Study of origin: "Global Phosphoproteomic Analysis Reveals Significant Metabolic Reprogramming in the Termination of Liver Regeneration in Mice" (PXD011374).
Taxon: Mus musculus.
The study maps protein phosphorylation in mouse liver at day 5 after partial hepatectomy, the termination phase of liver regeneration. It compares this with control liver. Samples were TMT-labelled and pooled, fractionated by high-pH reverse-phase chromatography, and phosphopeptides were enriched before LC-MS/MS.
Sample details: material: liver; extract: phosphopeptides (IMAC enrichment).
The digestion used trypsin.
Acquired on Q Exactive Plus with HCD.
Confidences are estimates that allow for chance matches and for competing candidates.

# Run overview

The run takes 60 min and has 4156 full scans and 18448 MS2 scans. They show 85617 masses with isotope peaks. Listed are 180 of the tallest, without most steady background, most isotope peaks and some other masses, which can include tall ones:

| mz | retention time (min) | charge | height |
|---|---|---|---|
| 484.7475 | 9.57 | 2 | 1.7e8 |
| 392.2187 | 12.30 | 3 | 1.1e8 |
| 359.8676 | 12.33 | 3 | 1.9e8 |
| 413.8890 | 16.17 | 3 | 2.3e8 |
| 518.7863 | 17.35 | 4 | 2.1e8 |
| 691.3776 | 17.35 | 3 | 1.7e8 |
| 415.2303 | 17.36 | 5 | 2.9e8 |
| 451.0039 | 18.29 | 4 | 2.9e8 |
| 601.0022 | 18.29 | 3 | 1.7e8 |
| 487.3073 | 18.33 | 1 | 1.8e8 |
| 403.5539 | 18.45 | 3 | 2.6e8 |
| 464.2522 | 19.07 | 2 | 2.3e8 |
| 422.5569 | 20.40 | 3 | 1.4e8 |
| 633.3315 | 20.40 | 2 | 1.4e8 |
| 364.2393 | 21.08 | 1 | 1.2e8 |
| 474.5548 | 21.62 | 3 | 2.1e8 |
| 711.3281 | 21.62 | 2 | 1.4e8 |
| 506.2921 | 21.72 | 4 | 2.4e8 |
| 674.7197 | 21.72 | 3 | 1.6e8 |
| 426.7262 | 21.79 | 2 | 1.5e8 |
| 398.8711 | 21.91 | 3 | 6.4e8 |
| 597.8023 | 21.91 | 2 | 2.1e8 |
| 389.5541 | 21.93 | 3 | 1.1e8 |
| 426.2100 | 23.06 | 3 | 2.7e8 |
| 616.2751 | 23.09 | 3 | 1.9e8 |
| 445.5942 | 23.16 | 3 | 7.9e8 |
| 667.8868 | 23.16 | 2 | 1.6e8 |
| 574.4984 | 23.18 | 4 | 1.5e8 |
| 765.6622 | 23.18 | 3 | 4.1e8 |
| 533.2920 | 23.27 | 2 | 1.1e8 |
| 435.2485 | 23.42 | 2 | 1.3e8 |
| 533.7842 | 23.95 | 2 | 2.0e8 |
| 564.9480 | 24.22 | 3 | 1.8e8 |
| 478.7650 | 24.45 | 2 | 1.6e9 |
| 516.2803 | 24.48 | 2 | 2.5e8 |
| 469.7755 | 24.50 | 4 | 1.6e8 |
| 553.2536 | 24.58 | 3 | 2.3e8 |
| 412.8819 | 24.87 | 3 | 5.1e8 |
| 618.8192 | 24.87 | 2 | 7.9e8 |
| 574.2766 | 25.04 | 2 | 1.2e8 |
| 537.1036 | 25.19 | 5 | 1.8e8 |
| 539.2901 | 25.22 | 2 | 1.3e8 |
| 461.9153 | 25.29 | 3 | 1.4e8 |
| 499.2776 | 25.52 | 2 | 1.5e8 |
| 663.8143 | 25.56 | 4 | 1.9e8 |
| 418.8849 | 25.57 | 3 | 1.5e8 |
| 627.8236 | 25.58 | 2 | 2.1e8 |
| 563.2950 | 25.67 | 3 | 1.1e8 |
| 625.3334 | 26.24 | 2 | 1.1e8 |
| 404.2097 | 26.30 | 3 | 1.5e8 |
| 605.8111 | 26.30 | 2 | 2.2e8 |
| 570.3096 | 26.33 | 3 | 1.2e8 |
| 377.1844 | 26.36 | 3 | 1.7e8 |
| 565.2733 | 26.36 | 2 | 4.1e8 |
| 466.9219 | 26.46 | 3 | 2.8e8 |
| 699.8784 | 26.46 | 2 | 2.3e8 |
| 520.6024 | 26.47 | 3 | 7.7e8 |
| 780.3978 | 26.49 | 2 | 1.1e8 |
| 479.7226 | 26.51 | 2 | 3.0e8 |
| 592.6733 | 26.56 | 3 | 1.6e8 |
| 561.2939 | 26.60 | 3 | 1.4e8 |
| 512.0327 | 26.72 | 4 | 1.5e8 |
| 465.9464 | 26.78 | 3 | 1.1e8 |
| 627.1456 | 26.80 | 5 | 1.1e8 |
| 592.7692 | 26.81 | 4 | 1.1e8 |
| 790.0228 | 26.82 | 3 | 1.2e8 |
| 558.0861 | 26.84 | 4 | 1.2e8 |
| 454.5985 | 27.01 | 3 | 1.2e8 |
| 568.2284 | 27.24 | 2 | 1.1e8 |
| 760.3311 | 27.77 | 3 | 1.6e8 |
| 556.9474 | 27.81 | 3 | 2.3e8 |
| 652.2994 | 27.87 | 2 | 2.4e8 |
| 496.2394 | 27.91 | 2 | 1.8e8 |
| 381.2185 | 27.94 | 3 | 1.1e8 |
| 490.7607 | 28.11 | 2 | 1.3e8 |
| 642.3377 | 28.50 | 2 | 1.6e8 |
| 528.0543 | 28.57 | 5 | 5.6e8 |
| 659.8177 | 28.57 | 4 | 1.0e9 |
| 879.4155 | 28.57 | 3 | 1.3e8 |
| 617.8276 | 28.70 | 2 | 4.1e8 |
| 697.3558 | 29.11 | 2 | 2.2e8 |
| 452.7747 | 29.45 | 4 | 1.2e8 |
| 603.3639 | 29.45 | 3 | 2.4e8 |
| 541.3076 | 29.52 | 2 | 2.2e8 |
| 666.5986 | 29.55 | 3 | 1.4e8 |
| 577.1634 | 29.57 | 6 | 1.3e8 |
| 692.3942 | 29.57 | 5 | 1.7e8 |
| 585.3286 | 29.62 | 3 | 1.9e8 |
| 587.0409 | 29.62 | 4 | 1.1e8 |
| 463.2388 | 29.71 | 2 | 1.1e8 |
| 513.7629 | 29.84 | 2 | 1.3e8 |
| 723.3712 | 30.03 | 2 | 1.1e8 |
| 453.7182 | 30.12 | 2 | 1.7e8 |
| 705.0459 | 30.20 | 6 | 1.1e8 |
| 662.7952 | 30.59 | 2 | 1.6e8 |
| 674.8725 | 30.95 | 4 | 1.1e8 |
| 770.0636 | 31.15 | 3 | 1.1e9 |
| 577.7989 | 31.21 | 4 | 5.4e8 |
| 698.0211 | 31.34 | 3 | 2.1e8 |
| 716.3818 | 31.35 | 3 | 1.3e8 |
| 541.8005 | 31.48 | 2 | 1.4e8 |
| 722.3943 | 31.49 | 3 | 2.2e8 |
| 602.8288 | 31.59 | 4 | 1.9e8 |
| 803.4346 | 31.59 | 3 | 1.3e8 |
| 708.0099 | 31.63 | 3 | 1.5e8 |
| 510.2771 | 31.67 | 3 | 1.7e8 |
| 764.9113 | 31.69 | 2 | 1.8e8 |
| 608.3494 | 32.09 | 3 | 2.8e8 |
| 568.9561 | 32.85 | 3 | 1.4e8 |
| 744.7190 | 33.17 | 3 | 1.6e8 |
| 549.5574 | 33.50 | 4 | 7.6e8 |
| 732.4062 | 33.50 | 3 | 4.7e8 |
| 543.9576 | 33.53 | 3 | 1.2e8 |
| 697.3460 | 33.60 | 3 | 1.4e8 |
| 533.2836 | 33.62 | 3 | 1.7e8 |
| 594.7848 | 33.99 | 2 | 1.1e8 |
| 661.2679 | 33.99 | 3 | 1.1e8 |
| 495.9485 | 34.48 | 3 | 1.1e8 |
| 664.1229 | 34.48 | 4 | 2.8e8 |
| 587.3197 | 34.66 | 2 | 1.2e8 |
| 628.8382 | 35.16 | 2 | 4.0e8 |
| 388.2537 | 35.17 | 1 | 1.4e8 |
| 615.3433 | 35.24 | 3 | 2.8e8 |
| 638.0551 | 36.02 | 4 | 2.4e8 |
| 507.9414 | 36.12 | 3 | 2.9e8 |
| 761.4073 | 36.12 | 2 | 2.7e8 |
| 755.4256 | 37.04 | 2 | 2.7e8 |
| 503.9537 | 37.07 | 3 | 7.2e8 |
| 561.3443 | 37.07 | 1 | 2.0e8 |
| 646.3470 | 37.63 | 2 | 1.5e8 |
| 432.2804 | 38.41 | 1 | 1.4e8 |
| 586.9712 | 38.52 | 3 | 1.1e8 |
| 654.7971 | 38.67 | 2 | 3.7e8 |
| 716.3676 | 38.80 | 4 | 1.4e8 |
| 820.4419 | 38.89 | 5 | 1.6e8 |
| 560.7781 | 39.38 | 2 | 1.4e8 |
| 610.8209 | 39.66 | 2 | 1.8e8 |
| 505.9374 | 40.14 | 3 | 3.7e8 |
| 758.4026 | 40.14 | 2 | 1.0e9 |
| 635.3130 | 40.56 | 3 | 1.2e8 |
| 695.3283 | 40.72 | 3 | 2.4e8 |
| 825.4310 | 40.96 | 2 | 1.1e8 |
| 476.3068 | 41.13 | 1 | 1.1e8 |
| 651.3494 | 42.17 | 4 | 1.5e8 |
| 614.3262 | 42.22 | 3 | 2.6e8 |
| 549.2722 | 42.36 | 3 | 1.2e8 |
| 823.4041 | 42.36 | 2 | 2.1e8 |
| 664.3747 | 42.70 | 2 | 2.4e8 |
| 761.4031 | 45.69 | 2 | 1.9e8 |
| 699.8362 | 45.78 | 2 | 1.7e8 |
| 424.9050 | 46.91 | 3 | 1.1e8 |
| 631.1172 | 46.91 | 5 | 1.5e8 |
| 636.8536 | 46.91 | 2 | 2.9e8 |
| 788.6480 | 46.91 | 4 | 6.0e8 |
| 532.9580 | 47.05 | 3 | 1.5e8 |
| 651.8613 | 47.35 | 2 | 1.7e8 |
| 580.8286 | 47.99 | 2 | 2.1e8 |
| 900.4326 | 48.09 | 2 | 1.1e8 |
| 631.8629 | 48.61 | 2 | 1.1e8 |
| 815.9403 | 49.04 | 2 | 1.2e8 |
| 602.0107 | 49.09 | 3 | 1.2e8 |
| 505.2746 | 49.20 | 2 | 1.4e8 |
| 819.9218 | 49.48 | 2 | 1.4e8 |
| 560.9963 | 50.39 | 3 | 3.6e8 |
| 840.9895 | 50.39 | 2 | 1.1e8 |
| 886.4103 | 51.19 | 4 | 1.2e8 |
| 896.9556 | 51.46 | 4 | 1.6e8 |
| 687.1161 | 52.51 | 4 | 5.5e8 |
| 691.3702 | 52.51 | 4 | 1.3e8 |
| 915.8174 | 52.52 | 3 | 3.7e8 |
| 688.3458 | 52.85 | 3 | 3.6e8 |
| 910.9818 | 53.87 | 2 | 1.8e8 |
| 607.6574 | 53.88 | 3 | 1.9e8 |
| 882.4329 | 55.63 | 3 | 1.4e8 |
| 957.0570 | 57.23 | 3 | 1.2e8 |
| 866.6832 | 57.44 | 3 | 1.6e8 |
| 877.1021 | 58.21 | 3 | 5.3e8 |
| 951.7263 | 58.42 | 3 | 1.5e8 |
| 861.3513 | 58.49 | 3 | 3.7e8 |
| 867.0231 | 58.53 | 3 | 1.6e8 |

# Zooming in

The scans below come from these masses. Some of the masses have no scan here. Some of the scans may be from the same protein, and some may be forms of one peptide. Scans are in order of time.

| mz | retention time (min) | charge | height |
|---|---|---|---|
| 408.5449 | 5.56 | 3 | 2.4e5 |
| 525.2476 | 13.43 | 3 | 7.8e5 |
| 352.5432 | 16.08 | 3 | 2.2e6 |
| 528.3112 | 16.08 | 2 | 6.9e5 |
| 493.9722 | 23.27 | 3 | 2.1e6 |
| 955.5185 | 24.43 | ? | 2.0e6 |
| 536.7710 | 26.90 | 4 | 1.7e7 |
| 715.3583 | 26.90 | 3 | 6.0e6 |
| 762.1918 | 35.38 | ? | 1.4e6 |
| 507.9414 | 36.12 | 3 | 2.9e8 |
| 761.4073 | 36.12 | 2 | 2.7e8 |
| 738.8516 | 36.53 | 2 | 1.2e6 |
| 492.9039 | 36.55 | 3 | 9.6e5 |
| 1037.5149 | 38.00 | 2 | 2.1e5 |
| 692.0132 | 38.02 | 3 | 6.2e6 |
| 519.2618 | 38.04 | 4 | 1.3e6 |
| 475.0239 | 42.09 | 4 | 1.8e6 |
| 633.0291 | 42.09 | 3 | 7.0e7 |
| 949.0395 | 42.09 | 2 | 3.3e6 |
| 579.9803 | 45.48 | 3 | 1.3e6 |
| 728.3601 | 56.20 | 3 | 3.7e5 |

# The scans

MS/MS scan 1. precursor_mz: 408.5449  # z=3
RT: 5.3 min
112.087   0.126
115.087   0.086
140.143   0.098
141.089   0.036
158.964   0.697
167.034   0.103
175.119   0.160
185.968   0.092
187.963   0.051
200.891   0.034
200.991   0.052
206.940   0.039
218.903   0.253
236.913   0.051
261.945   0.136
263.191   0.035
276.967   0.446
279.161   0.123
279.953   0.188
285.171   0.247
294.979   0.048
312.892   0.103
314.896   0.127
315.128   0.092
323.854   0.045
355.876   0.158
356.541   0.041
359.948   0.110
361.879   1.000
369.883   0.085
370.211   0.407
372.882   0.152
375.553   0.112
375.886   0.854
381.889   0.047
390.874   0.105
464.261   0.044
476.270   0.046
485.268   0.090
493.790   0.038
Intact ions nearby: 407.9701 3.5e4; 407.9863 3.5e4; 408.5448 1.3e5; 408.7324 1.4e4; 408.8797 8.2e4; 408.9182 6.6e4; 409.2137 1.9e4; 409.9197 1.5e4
Top candidate: none found

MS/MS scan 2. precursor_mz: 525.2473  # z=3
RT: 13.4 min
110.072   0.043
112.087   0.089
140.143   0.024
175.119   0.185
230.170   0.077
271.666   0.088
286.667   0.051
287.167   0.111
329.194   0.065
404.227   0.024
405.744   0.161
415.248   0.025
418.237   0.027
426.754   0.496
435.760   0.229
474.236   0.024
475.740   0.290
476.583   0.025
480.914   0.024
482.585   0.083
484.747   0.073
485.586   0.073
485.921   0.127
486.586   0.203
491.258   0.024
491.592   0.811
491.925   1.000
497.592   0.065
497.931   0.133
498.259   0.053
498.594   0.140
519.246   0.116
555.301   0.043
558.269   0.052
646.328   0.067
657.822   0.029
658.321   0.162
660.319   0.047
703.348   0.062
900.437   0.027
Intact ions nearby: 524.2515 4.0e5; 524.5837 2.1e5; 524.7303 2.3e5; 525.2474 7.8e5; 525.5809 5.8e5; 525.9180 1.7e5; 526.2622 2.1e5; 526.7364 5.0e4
Top candidate: [+229.1629]-RSS[+79.9663]SGSGGGGATGAR 45%; else [+229.1629]-RS[+79.9663]SSGSGGGGATGAR 30%; else [+229.1629]-RSSSGS[+79.9663]GGGGATGAR 5%; else [+229.1629]-RSSS[+79.9663]GSGGGGATGAR 5%
The site of the modification is ambiguous.
Source protein: CUE domain-containing protein 1 (Cuedc1, Q8R3V6)
Fragment annotation, assuming the first: 112.087 -> R-NH3 immonium | 175.119 -> y1 | 230.170 -> intact tag | 271.666 -> b3-H3PO4^2+ | 404.227 -> y4 | 519.246 -> p-H2O^3+ | 646.328 -> y8 | 703.348 -> y9

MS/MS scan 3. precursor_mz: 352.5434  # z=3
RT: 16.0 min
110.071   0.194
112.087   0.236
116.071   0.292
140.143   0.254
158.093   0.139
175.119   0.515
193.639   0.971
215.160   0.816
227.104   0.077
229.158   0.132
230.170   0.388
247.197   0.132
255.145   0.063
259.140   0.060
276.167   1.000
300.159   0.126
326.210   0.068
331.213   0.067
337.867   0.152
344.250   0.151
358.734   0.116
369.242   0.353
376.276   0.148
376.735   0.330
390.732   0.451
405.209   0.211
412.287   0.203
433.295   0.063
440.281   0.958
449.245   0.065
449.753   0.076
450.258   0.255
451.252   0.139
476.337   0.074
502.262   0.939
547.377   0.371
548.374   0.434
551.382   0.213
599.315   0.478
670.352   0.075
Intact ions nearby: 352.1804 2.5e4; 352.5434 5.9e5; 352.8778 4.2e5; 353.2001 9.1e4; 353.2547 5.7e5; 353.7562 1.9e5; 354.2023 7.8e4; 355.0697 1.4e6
Top candidate: [+229.1629]-RAPPETR 99%
Source protein: Thiosulfate sulfurtransferase (Tst, P52196)
Fragment annotation: 112.087 -> R-NH3 immonium | 158.093 -> y1-NH3 | 175.119 -> y1 | 193.639 -> b1^2+ | 227.104 -> internal-PE | 229.158 -> b2^2+ | 230.170 -> intact tag | 259.140 -> y2-NH3 | 276.167 -> y2 | 300.159 -> y5^2+ | 326.210 -> b4^2+ | 390.732 -> b5^2+ | 405.209 -> y3 | 440.281 -> b2-NH3 | 502.262 -> y4 | 599.315 -> y5 | 670.352 -> y6

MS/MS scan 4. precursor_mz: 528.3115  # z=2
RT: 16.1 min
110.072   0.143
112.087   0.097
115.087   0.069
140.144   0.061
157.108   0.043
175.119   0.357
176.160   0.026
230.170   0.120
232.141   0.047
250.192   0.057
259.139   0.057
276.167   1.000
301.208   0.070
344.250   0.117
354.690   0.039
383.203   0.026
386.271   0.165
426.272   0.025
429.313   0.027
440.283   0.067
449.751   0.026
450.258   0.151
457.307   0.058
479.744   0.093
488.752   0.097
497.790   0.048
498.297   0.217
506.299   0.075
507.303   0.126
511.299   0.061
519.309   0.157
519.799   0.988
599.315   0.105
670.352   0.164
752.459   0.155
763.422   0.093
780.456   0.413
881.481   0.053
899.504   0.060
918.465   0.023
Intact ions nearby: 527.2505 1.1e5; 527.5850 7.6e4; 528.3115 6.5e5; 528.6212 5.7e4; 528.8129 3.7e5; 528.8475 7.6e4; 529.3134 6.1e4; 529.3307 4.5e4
The same neutral mass as scan 3, at another charge and at about the same time. Shared peaks include scan 3's y1, y2, y5 and y6.
Top candidate: [+229.1629]-RAPPETR 75%
Source protein: Thiosulfate sulfurtransferase (Tst, P52196), if the peptide is right
Fragment annotation: 112.087 -> R-NH3 immonium | 157.108 -> y1-H2O | 175.119 -> y1 | 230.170 -> intact tag | 259.139 -> y2-NH3 | 276.167 -> y2 | 386.271 -> b1 | 429.313 -> a2 | 440.283 -> b2-NH3 | 457.307 -> b2 | 519.309 -> p-H2O^2+ | 519.799 -> p-NH3^2+ | 599.315 -> y5 | 670.352 -> y6 | 752.459 -> a5 | 780.456 -> b5

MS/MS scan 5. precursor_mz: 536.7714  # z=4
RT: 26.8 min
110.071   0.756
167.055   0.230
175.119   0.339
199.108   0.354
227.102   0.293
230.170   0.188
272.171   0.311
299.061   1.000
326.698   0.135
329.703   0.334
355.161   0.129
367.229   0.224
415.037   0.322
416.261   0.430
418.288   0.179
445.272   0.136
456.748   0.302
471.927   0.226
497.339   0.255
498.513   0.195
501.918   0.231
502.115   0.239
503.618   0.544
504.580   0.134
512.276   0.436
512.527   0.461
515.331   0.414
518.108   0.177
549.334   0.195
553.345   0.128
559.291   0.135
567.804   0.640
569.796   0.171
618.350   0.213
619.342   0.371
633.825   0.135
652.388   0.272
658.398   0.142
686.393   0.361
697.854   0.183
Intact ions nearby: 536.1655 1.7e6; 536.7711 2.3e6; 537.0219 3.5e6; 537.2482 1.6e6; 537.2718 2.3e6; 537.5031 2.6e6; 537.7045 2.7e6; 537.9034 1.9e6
Top candidate: [+229.1629]-HLS[+79.9663]HPEPEQQHVIQR 99%
Source protein: Apoptotic chromatin condensation inducer in the nucleus (Acin1, Q9JIX8)
Fragment annotation: 110.071 -> H immonium | 175.119 -> y1 | 199.108 -> internal-PE-CO | 227.102 -> internal-PE | 230.170 -> intact tag | 326.698 -> y5^2+ | 355.161 -> internal-PEQ | 367.229 -> b1 | 416.261 -> y3 | 456.748 -> b6-H3PO4^2+ | 512.276 -> p-H3PO4^4+ | 512.527 -> p-H3PO4^4+ isotope | 515.331 -> y4 | 549.334 -> b3-H3PO4 | 559.291 -> y9-NH3^2+ | 567.804 -> y9^2+ | 569.796 -> b8-H3PO4^2+ | 633.825 -> b9-H3PO4^2+ | 652.388 -> y5 | 686.393 -> b4-H3PO4 | 697.854 -> b10-H3PO4^2+

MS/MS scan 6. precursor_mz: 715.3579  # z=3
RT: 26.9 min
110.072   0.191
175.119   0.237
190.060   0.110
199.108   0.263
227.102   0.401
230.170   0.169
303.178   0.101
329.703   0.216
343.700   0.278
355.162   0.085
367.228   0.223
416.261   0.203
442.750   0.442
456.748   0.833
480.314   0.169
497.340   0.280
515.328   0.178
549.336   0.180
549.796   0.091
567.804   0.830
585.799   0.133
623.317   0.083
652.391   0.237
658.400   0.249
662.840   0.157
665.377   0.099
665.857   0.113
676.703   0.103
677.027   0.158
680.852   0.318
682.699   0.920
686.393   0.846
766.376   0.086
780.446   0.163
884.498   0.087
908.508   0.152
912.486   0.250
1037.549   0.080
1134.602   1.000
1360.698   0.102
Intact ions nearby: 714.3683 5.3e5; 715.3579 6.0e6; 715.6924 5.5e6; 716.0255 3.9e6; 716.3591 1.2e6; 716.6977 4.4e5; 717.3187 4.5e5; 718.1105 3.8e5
The same neutral mass as scan 5, at another charge and at about the same time. Shared peaks include scan 5's b1, y1, y3, y4, y5 and y9^2+.
Top candidate: [+229.1629]-HLS[+79.9663]HPEPEQQHVIQR 99%
Source protein: Apoptotic chromatin condensation inducer in the nucleus (Acin1, Q9JIX8)
Fragment annotation: 110.072 -> H immonium | 175.119 -> y1 | 199.108 -> internal-PE-CO | 227.102 -> internal-PE | 230.170 -> intact tag | 303.178 -> y2 | 343.700 -> b4-H3PO4^2+ | 355.162 -> internal-PEQ | 367.228 -> b1 | 416.261 -> y3 | 456.748 -> b6-H3PO4^2+ | 480.314 -> b2 | 515.328 -> y4 | 549.336 -> b3-H3PO4 | 567.804 -> y9^2+ | 623.317 -> y10-H2O^2+ | 652.391 -> y5 | 680.852 -> y11^2+ | 682.699 -> p-H3PO4^3+ | 686.393 -> b4-H3PO4 | 780.446 -> y6 | 908.508 -> y7 | 912.486 -> b6-H3PO4 | 1037.549 -> y8 | 1134.602 -> y9 | 1360.698 -> y11

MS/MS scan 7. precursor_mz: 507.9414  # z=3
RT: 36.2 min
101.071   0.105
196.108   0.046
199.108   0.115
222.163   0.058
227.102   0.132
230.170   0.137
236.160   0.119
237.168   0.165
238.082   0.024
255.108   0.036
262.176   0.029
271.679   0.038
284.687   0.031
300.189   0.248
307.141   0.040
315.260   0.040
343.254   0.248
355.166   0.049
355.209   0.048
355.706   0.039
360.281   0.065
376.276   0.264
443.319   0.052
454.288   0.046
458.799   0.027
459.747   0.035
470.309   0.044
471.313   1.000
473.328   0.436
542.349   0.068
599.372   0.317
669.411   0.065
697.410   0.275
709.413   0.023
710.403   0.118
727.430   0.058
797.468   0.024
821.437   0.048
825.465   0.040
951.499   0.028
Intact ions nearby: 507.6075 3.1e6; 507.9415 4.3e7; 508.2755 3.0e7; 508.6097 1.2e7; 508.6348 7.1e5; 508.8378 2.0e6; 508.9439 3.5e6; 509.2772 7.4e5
Top candidate: [+229.1629]-LQPEQGS[+79.9663]PK[+229.1629] 99%
Source protein: Apoptotic chromatin condensation inducer in the nucleus (Acin1, Q9JIX8)
Fragment annotation: 101.071 -> Q immonium | 199.108 -> internal-PE-CO | 227.102 -> internal-PE | 230.170 -> intact tag | 237.168 -> y2^2+ | 271.679 -> y3-H3PO4^2+ | 300.189 -> y4-H3PO4^2+ | 315.260 -> a1 | 343.254 -> b1 | 376.276 -> y1 | 443.319 -> a2 | 454.288 -> b2-NH3 | 471.313 -> b2 | 473.328 -> y2 | 542.349 -> y3-H3PO4 | 599.372 -> y4-H3PO4 | 669.411 -> a4 | 697.410 -> b4 | 727.430 -> y5-H3PO4 | 797.468 -> a5 | 825.465 -> b5

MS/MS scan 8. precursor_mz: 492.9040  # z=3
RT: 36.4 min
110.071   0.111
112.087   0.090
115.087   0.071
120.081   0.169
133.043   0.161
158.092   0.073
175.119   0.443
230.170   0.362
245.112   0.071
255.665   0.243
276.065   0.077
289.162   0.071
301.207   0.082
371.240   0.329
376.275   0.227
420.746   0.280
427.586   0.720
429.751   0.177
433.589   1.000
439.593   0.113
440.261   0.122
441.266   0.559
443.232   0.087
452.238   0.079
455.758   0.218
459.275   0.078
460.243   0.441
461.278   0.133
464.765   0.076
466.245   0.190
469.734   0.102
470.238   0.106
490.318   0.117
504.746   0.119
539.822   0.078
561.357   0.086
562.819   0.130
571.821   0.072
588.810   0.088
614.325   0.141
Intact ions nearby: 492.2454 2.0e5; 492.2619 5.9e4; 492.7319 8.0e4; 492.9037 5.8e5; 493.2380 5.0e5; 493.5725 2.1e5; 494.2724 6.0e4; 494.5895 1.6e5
Top candidate: [+229.1629]-AAS[+79.9663]PFRS[+79.9663]PVR 99%
Source protein: BAG family molecular chaperone regulator 3 (Bag3, Q9JLV1)
Fragment annotation: 112.087 -> R-NH3 immonium | 120.081 -> F immonium | 158.092 -> y1-NH3 | 175.119 -> y1 | 230.170 -> intact tag | 301.207 -> b1 | 371.240 -> y3 | 420.746 -> y7-H3PO4^2+ | 440.261 -> y4-H3PO4 | 441.266 -> b3-H3PO4 | 460.243 -> p-H3PO4^3+ | 469.734 -> y7^2+ | 470.238 -> b6^2+ | 504.746 -> b7-H3PO4^2+

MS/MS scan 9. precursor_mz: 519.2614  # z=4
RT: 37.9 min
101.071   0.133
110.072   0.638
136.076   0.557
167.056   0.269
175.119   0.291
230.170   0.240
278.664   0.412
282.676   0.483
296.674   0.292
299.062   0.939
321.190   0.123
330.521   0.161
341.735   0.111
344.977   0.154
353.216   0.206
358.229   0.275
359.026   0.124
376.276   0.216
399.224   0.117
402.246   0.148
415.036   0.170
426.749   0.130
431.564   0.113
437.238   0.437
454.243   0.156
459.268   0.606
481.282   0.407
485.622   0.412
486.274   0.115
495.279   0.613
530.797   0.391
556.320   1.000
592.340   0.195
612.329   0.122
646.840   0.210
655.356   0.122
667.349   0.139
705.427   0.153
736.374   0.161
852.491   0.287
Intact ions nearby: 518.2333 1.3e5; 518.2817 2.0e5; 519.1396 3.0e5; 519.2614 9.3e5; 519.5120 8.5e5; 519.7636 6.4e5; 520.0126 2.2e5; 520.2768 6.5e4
Top candidate: [+229.1629]-QPHLFHAYS[+79.9663]QPGVQR 98%
Source protein: BAG family molecular chaperone regulator 3 (Bag3, Q9JLV1)
Fragment annotation: 101.071 -> Q immonium | 110.072 -> H immonium | 136.076 -> Y immonium | 175.119 -> y1 | 230.170 -> intact tag | 278.664 -> y5^2+ | 296.674 -> b3^2+ | 330.521 -> b6^3+ | 353.216 -> b4^2+ | 358.229 -> b1 | 402.246 -> y3 | 426.749 -> b5^2+ | 459.268 -> y4 | 486.274 -> b6-H2O^2+ | 495.279 -> b6^2+ | 530.797 -> b7^2+ | 556.320 -> y5 | 592.340 -> b3 | 612.329 -> b8^2+ | 646.840 -> b9-H3PO4^2+ | 667.349 -> y6-NH3 | 705.427 -> b4 | 852.491 -> b5

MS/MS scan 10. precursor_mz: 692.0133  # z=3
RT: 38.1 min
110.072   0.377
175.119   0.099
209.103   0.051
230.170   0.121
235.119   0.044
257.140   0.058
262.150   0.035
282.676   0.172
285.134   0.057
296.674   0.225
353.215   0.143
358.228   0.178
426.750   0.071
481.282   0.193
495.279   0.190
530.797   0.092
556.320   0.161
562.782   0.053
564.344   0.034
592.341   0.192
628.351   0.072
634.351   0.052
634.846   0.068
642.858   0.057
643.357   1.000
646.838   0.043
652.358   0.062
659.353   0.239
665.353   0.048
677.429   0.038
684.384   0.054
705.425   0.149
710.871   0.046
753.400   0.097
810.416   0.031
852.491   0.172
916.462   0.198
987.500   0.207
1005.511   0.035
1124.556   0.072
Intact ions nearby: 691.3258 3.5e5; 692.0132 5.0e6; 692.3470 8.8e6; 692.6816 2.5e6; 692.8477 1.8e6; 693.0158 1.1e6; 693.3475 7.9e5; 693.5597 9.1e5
Same neutral mass as scan 9, at another charge and at about the same time. Shared peaks include scan 9's b4, b4^2+, b5, b5^2+, b6^2+, b7^2+, y1 and y5.
Top candidate: [+229.1629]-QPHLFHAYS[+79.9663]QPGVQR 99%
Source protein: BAG family molecular chaperone regulator 3 (Bag3, Q9JLV1)
Fragment annotation: 110.072 -> H immonium | 175.119 -> y1 | 209.103 -> internal-HA | 230.170 -> intact tag | 235.119 -> internal-PH | 257.140 -> internal-FH-CO | 285.134 -> internal-FH | 296.674 -> b3^2+ | 353.215 -> b4^2+ | 358.228 -> b1 | 426.750 -> b5^2+ | 495.279 -> b6^2+ | 530.797 -> b7^2+ | 556.320 -> y5 | 562.782 -> y10-H3PO4^2+ | 564.344 -> a3 | 592.341 -> b3 | 646.838 -> b9-H3PO4^2+ | 659.353 -> p-H3PO4^3+ | 677.429 -> a4 | 684.384 -> y6 | 705.425 -> b4 | 710.871 -> b10-H3PO4^2+ | 753.400 -> y7-H3PO4 | 852.491 -> b5 | 916.462 -> y8-H3PO4 | 987.500 -> y9-H3PO4 | 1124.556 -> y10-H3PO4

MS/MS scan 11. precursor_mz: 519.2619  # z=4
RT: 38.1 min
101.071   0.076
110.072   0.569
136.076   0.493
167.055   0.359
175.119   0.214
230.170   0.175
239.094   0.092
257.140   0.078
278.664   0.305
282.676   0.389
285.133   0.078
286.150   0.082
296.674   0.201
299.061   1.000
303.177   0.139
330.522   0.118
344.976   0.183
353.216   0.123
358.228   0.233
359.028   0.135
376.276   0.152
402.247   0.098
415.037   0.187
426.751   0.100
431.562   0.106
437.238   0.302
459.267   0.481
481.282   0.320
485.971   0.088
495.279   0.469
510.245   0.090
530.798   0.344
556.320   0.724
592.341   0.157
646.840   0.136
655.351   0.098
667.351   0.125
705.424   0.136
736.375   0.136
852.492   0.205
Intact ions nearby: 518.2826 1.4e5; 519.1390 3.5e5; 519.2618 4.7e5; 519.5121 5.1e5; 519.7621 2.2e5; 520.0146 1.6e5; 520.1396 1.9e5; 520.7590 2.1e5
Same neutral mass as scan 10, in a different charge state and at about the same time. The peaks in common include scan 10's b4, b4^2+, b5, b5^2+, b6^2+, b7^2+, y1 and y5.
Top candidate: [+229.1629]-QPHLFHAYS[+79.9663]QPGVQR 95%
Source protein: BAG family molecular chaperone regulator 3 (Bag3, Q9JLV1)
Fragment annotation: 101.071 -> Q immonium | 110.072 -> H immonium | 136.076 -> Y immonium | 175.119 -> y1 | 230.170 -> intact tag | 257.140 -> internal-FH-CO | 278.664 -> y5^2+ | 285.133 -> internal-FH | 286.150 -> y2-NH3 | 296.674 -> b3^2+ | 303.177 -> y2 | 330.522 -> b6^3+ | 353.216 -> b4^2+ | 358.228 -> b1 | 402.247 -> y3 | 426.751 -> b5^2+ | 459.267 -> y4 | 495.279 -> b6^2+ | 530.798 -> b7^2+ | 556.320 -> y5 | 592.341 -> b3 | 646.840 -> b9-H3PO4^2+ | 667.351 -> y6-NH3 | 705.424 -> b4 | 852.492 -> b5

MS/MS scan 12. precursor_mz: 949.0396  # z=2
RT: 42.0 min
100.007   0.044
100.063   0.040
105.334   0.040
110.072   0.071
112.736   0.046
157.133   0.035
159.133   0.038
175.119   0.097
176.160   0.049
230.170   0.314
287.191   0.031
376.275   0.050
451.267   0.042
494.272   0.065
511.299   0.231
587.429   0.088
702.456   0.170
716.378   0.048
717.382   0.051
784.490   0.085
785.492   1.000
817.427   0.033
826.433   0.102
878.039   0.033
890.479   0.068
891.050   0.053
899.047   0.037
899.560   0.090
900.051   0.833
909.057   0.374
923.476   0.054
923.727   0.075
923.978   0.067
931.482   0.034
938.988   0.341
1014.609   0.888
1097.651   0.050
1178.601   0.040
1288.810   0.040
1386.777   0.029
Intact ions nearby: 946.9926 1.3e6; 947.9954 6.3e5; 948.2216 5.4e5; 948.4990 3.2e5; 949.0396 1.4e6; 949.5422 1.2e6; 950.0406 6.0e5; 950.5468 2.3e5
Top candidate: [+229.1629]-K[+229.1629]DT[+79.9663]PPPLVPPAAR 90%
Source protein: Methylosome protein WDR77 (Wdr77, Q99J09)
Fragment annotation: 175.119 -> y1 | 230.170 -> intact tag | 494.272 -> y5-NH3 | 511.299 -> y5 | 587.429 -> b1 | 702.456 -> b2 | 785.492 -> b3-H3PO4 | 900.051 -> p-H3PO4^2+ | 1014.609 -> y10 | 1097.651 -> y11-H3PO4 | 1178.601 -> y11-NH3 | 1288.810 -> b8-H3PO4 | 1386.777 -> b8

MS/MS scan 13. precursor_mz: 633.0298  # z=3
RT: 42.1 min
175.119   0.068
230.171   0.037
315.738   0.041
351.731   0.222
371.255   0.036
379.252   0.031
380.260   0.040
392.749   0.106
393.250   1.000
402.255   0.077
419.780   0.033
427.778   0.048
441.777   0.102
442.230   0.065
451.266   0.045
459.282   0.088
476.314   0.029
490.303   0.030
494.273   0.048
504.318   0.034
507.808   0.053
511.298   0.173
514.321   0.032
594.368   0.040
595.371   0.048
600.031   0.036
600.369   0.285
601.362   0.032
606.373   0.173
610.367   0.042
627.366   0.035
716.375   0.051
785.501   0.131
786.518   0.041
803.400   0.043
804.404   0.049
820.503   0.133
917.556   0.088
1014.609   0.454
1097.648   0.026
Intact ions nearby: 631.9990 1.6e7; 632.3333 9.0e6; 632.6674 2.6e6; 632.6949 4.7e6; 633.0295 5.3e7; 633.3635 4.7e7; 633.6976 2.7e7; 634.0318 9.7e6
Same neutral mass as scan 12, at another charge and at about the same time. Recurring here: that scan's y1, y5 and y10.
Top candidate: [+229.1629]-K[+229.1629]DT[+79.9663]PPPLVPPAAR 99%
Source protein: Methylosome protein WDR77 (Wdr77, Q99J09)
Fragment annotation: 175.119 -> y1 | 230.171 -> intact tag | 351.731 -> b2^2+ | 393.250 -> b3-H3PO4^2+ | 441.777 -> b4-H3PO4^2+ | 459.282 -> y9^2+ | 490.303 -> b5-H3PO4^2+ | 494.273 -> y5-NH3 | 504.318 -> internal-PPPLV | 507.808 -> y10^2+ | 511.298 -> y5 | 595.371 -> b7-H3PO4^2+ | 600.369 -> p-H3PO4^3+ | 610.367 -> y6 | 820.503 -> y8 | 917.556 -> y9 | 1014.609 -> y10 | 1097.648 -> y11-H3PO4

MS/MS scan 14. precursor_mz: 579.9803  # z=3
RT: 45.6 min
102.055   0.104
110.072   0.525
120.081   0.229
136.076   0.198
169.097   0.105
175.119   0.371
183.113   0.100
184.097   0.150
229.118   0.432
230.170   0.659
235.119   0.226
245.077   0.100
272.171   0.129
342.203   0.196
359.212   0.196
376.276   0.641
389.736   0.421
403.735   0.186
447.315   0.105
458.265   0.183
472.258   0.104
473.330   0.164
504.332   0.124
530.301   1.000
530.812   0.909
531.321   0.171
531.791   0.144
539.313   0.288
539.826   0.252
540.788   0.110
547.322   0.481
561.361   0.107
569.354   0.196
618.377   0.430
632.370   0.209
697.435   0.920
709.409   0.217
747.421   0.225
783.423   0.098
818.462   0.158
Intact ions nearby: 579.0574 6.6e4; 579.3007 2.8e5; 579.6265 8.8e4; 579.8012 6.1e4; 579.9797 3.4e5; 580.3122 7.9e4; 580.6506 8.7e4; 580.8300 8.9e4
Top candidate: [+229.1629]-EPLAS[+79.9663]PHPAQLLR 90%
Source protein: Apoptotic chromatin condensation inducer in the nucleus (Acin1, Q9JIX8)
Fragment annotation: 102.055 -> E immonium | 110.072 -> H immonium | 175.119 -> y1 | 230.170 -> intact tag | 359.212 -> b1 | 472.258 -> b7-H3PO4^2+ | 547.322 -> p-H3PO4^3+ | 569.354 -> b3 | 697.435 -> y6 | 709.409 -> b5-H3PO4

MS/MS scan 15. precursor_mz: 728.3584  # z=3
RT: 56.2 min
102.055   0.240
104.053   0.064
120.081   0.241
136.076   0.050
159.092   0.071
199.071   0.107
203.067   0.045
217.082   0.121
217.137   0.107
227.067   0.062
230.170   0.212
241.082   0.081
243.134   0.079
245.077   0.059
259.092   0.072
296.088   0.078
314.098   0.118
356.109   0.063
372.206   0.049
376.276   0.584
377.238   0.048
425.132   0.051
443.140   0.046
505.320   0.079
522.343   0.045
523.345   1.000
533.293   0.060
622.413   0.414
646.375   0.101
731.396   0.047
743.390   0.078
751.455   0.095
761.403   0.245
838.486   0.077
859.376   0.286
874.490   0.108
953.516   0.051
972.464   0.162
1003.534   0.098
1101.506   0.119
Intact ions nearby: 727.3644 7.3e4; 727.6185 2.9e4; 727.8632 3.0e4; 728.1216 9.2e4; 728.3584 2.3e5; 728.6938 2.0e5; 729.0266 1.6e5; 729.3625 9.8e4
Top candidate: [+229.1629]-FSS[+79.9663]LDLEEDSEVFK[+229.1629] 55%; else [+229.1629]-FS[+79.9663]SLDLEEDSEVFK[+229.1629] 40%
The site of the modification is ambiguous.
Source protein: PDZ and LIM domain protein 2 (Pdlim2, Q8R1G6)
Fragment annotation, assuming the first: 102.055 -> E immonium | 120.081 -> F immonium | 199.071 -> internal-SE-H2O | 203.067 -> internal-DS | 217.082 -> internal-SE | 227.067 -> internal-ED-H2O | 230.170 -> intact tag | 241.082 -> internal-EE-H2O | 243.134 -> internal-LE | 245.077 -> internal-ED | 259.092 -> internal-EE | 376.276 -> y1 | 377.238 -> b1 | 523.345 -> y2 | 533.293 -> b3-H3PO4 | 622.413 -> y3 | 646.375 -> b4-H3PO4 | 751.455 -> y4 | 761.403 -> b5-H3PO4 | 838.486 -> y5 | 859.376 -> b5 | 874.490 -> b6-H3PO4 | 953.516 -> y6 | 972.464 -> b6 | 1003.534 -> b7-H3PO4 | 1101.506 -> b7

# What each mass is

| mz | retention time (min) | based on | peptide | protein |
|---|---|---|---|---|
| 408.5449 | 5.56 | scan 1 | unassigned | - |
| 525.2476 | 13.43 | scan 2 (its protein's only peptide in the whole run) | [+229.1629]-RSS[+79.9663]SGSGGGGATGAR (site uncertain) | Cuedc1 (rests on one peptide) |
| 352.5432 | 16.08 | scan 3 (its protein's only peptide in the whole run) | [+229.1629]-RAPPETR | Tst (rests on one peptide) |
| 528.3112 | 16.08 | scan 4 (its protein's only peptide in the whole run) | [+229.1629]-RAPPETR (uncertain) | Tst, if the peptide is right (rests on one peptide) |
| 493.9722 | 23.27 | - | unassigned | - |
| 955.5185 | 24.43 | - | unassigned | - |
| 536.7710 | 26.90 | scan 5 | [+229.1629]-HLS[+79.9663]HPEPEQQHVIQR | Acin1 |
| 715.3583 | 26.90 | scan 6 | [+229.1629]-HLS[+79.9663]HPEPEQQHVIQR | Acin1 |
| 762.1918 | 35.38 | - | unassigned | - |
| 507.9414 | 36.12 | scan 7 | [+229.1629]-LQPEQGS[+79.9663]PK[+229.1629] | Acin1 |
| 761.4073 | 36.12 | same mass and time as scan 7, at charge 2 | [+229.1629]-LQPEQGS[+79.9663]PK[+229.1629] | Acin1 |
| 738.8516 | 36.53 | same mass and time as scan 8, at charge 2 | [+229.1629]-AAS[+79.9663]PFRS[+79.9663]PVR | Bag3 |
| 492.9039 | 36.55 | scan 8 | [+229.1629]-AAS[+79.9663]PFRS[+79.9663]PVR | Bag3 |
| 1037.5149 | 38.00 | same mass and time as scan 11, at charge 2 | [+229.1629]-QPHLFHAYS[+79.9663]QPGVQR | Bag3 |
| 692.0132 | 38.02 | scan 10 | [+229.1629]-QPHLFHAYS[+79.9663]QPGVQR | Bag3 |
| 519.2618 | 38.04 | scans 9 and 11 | [+229.1629]-QPHLFHAYS[+79.9663]QPGVQR | Bag3 |
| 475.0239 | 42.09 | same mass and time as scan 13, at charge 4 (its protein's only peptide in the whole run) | [+229.1629]-K[+229.1629]DT[+79.9663]PPPLVPPAAR | Wdr77 (rests on one peptide) |
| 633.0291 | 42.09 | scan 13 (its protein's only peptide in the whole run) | [+229.1629]-K[+229.1629]DT[+79.9663]PPPLVPPAAR | Wdr77 (rests on one peptide) |
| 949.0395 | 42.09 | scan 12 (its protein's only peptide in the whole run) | [+229.1629]-K[+229.1629]DT[+79.9663]PPPLVPPAAR | Wdr77 (rests on one peptide) |
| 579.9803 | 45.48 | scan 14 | [+229.1629]-EPLAS[+79.9663]PHPAQLLR | Acin1 |
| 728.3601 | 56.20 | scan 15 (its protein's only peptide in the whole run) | [+229.1629]-FSS[+79.9663]LDLEEDSEVFK[+229.1629] (site uncertain) | Pdlim2 (rests on one peptide) |

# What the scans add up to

- Scans 5, 6, 7 and 14: 3 peptides of Apoptotic chromatin condensation inducer in the nucleus (Acin1, Q9JIX8). These scans cover residues 464-476 and 708-731 of its 1338 residues.
- Scans 8, 9, 10 and 11: 2 peptides of BAG family molecular chaperone regulator 3 (Bag3, Q9JLV1). These scans cover residues 109-123 and 268-277 of its 577 residues.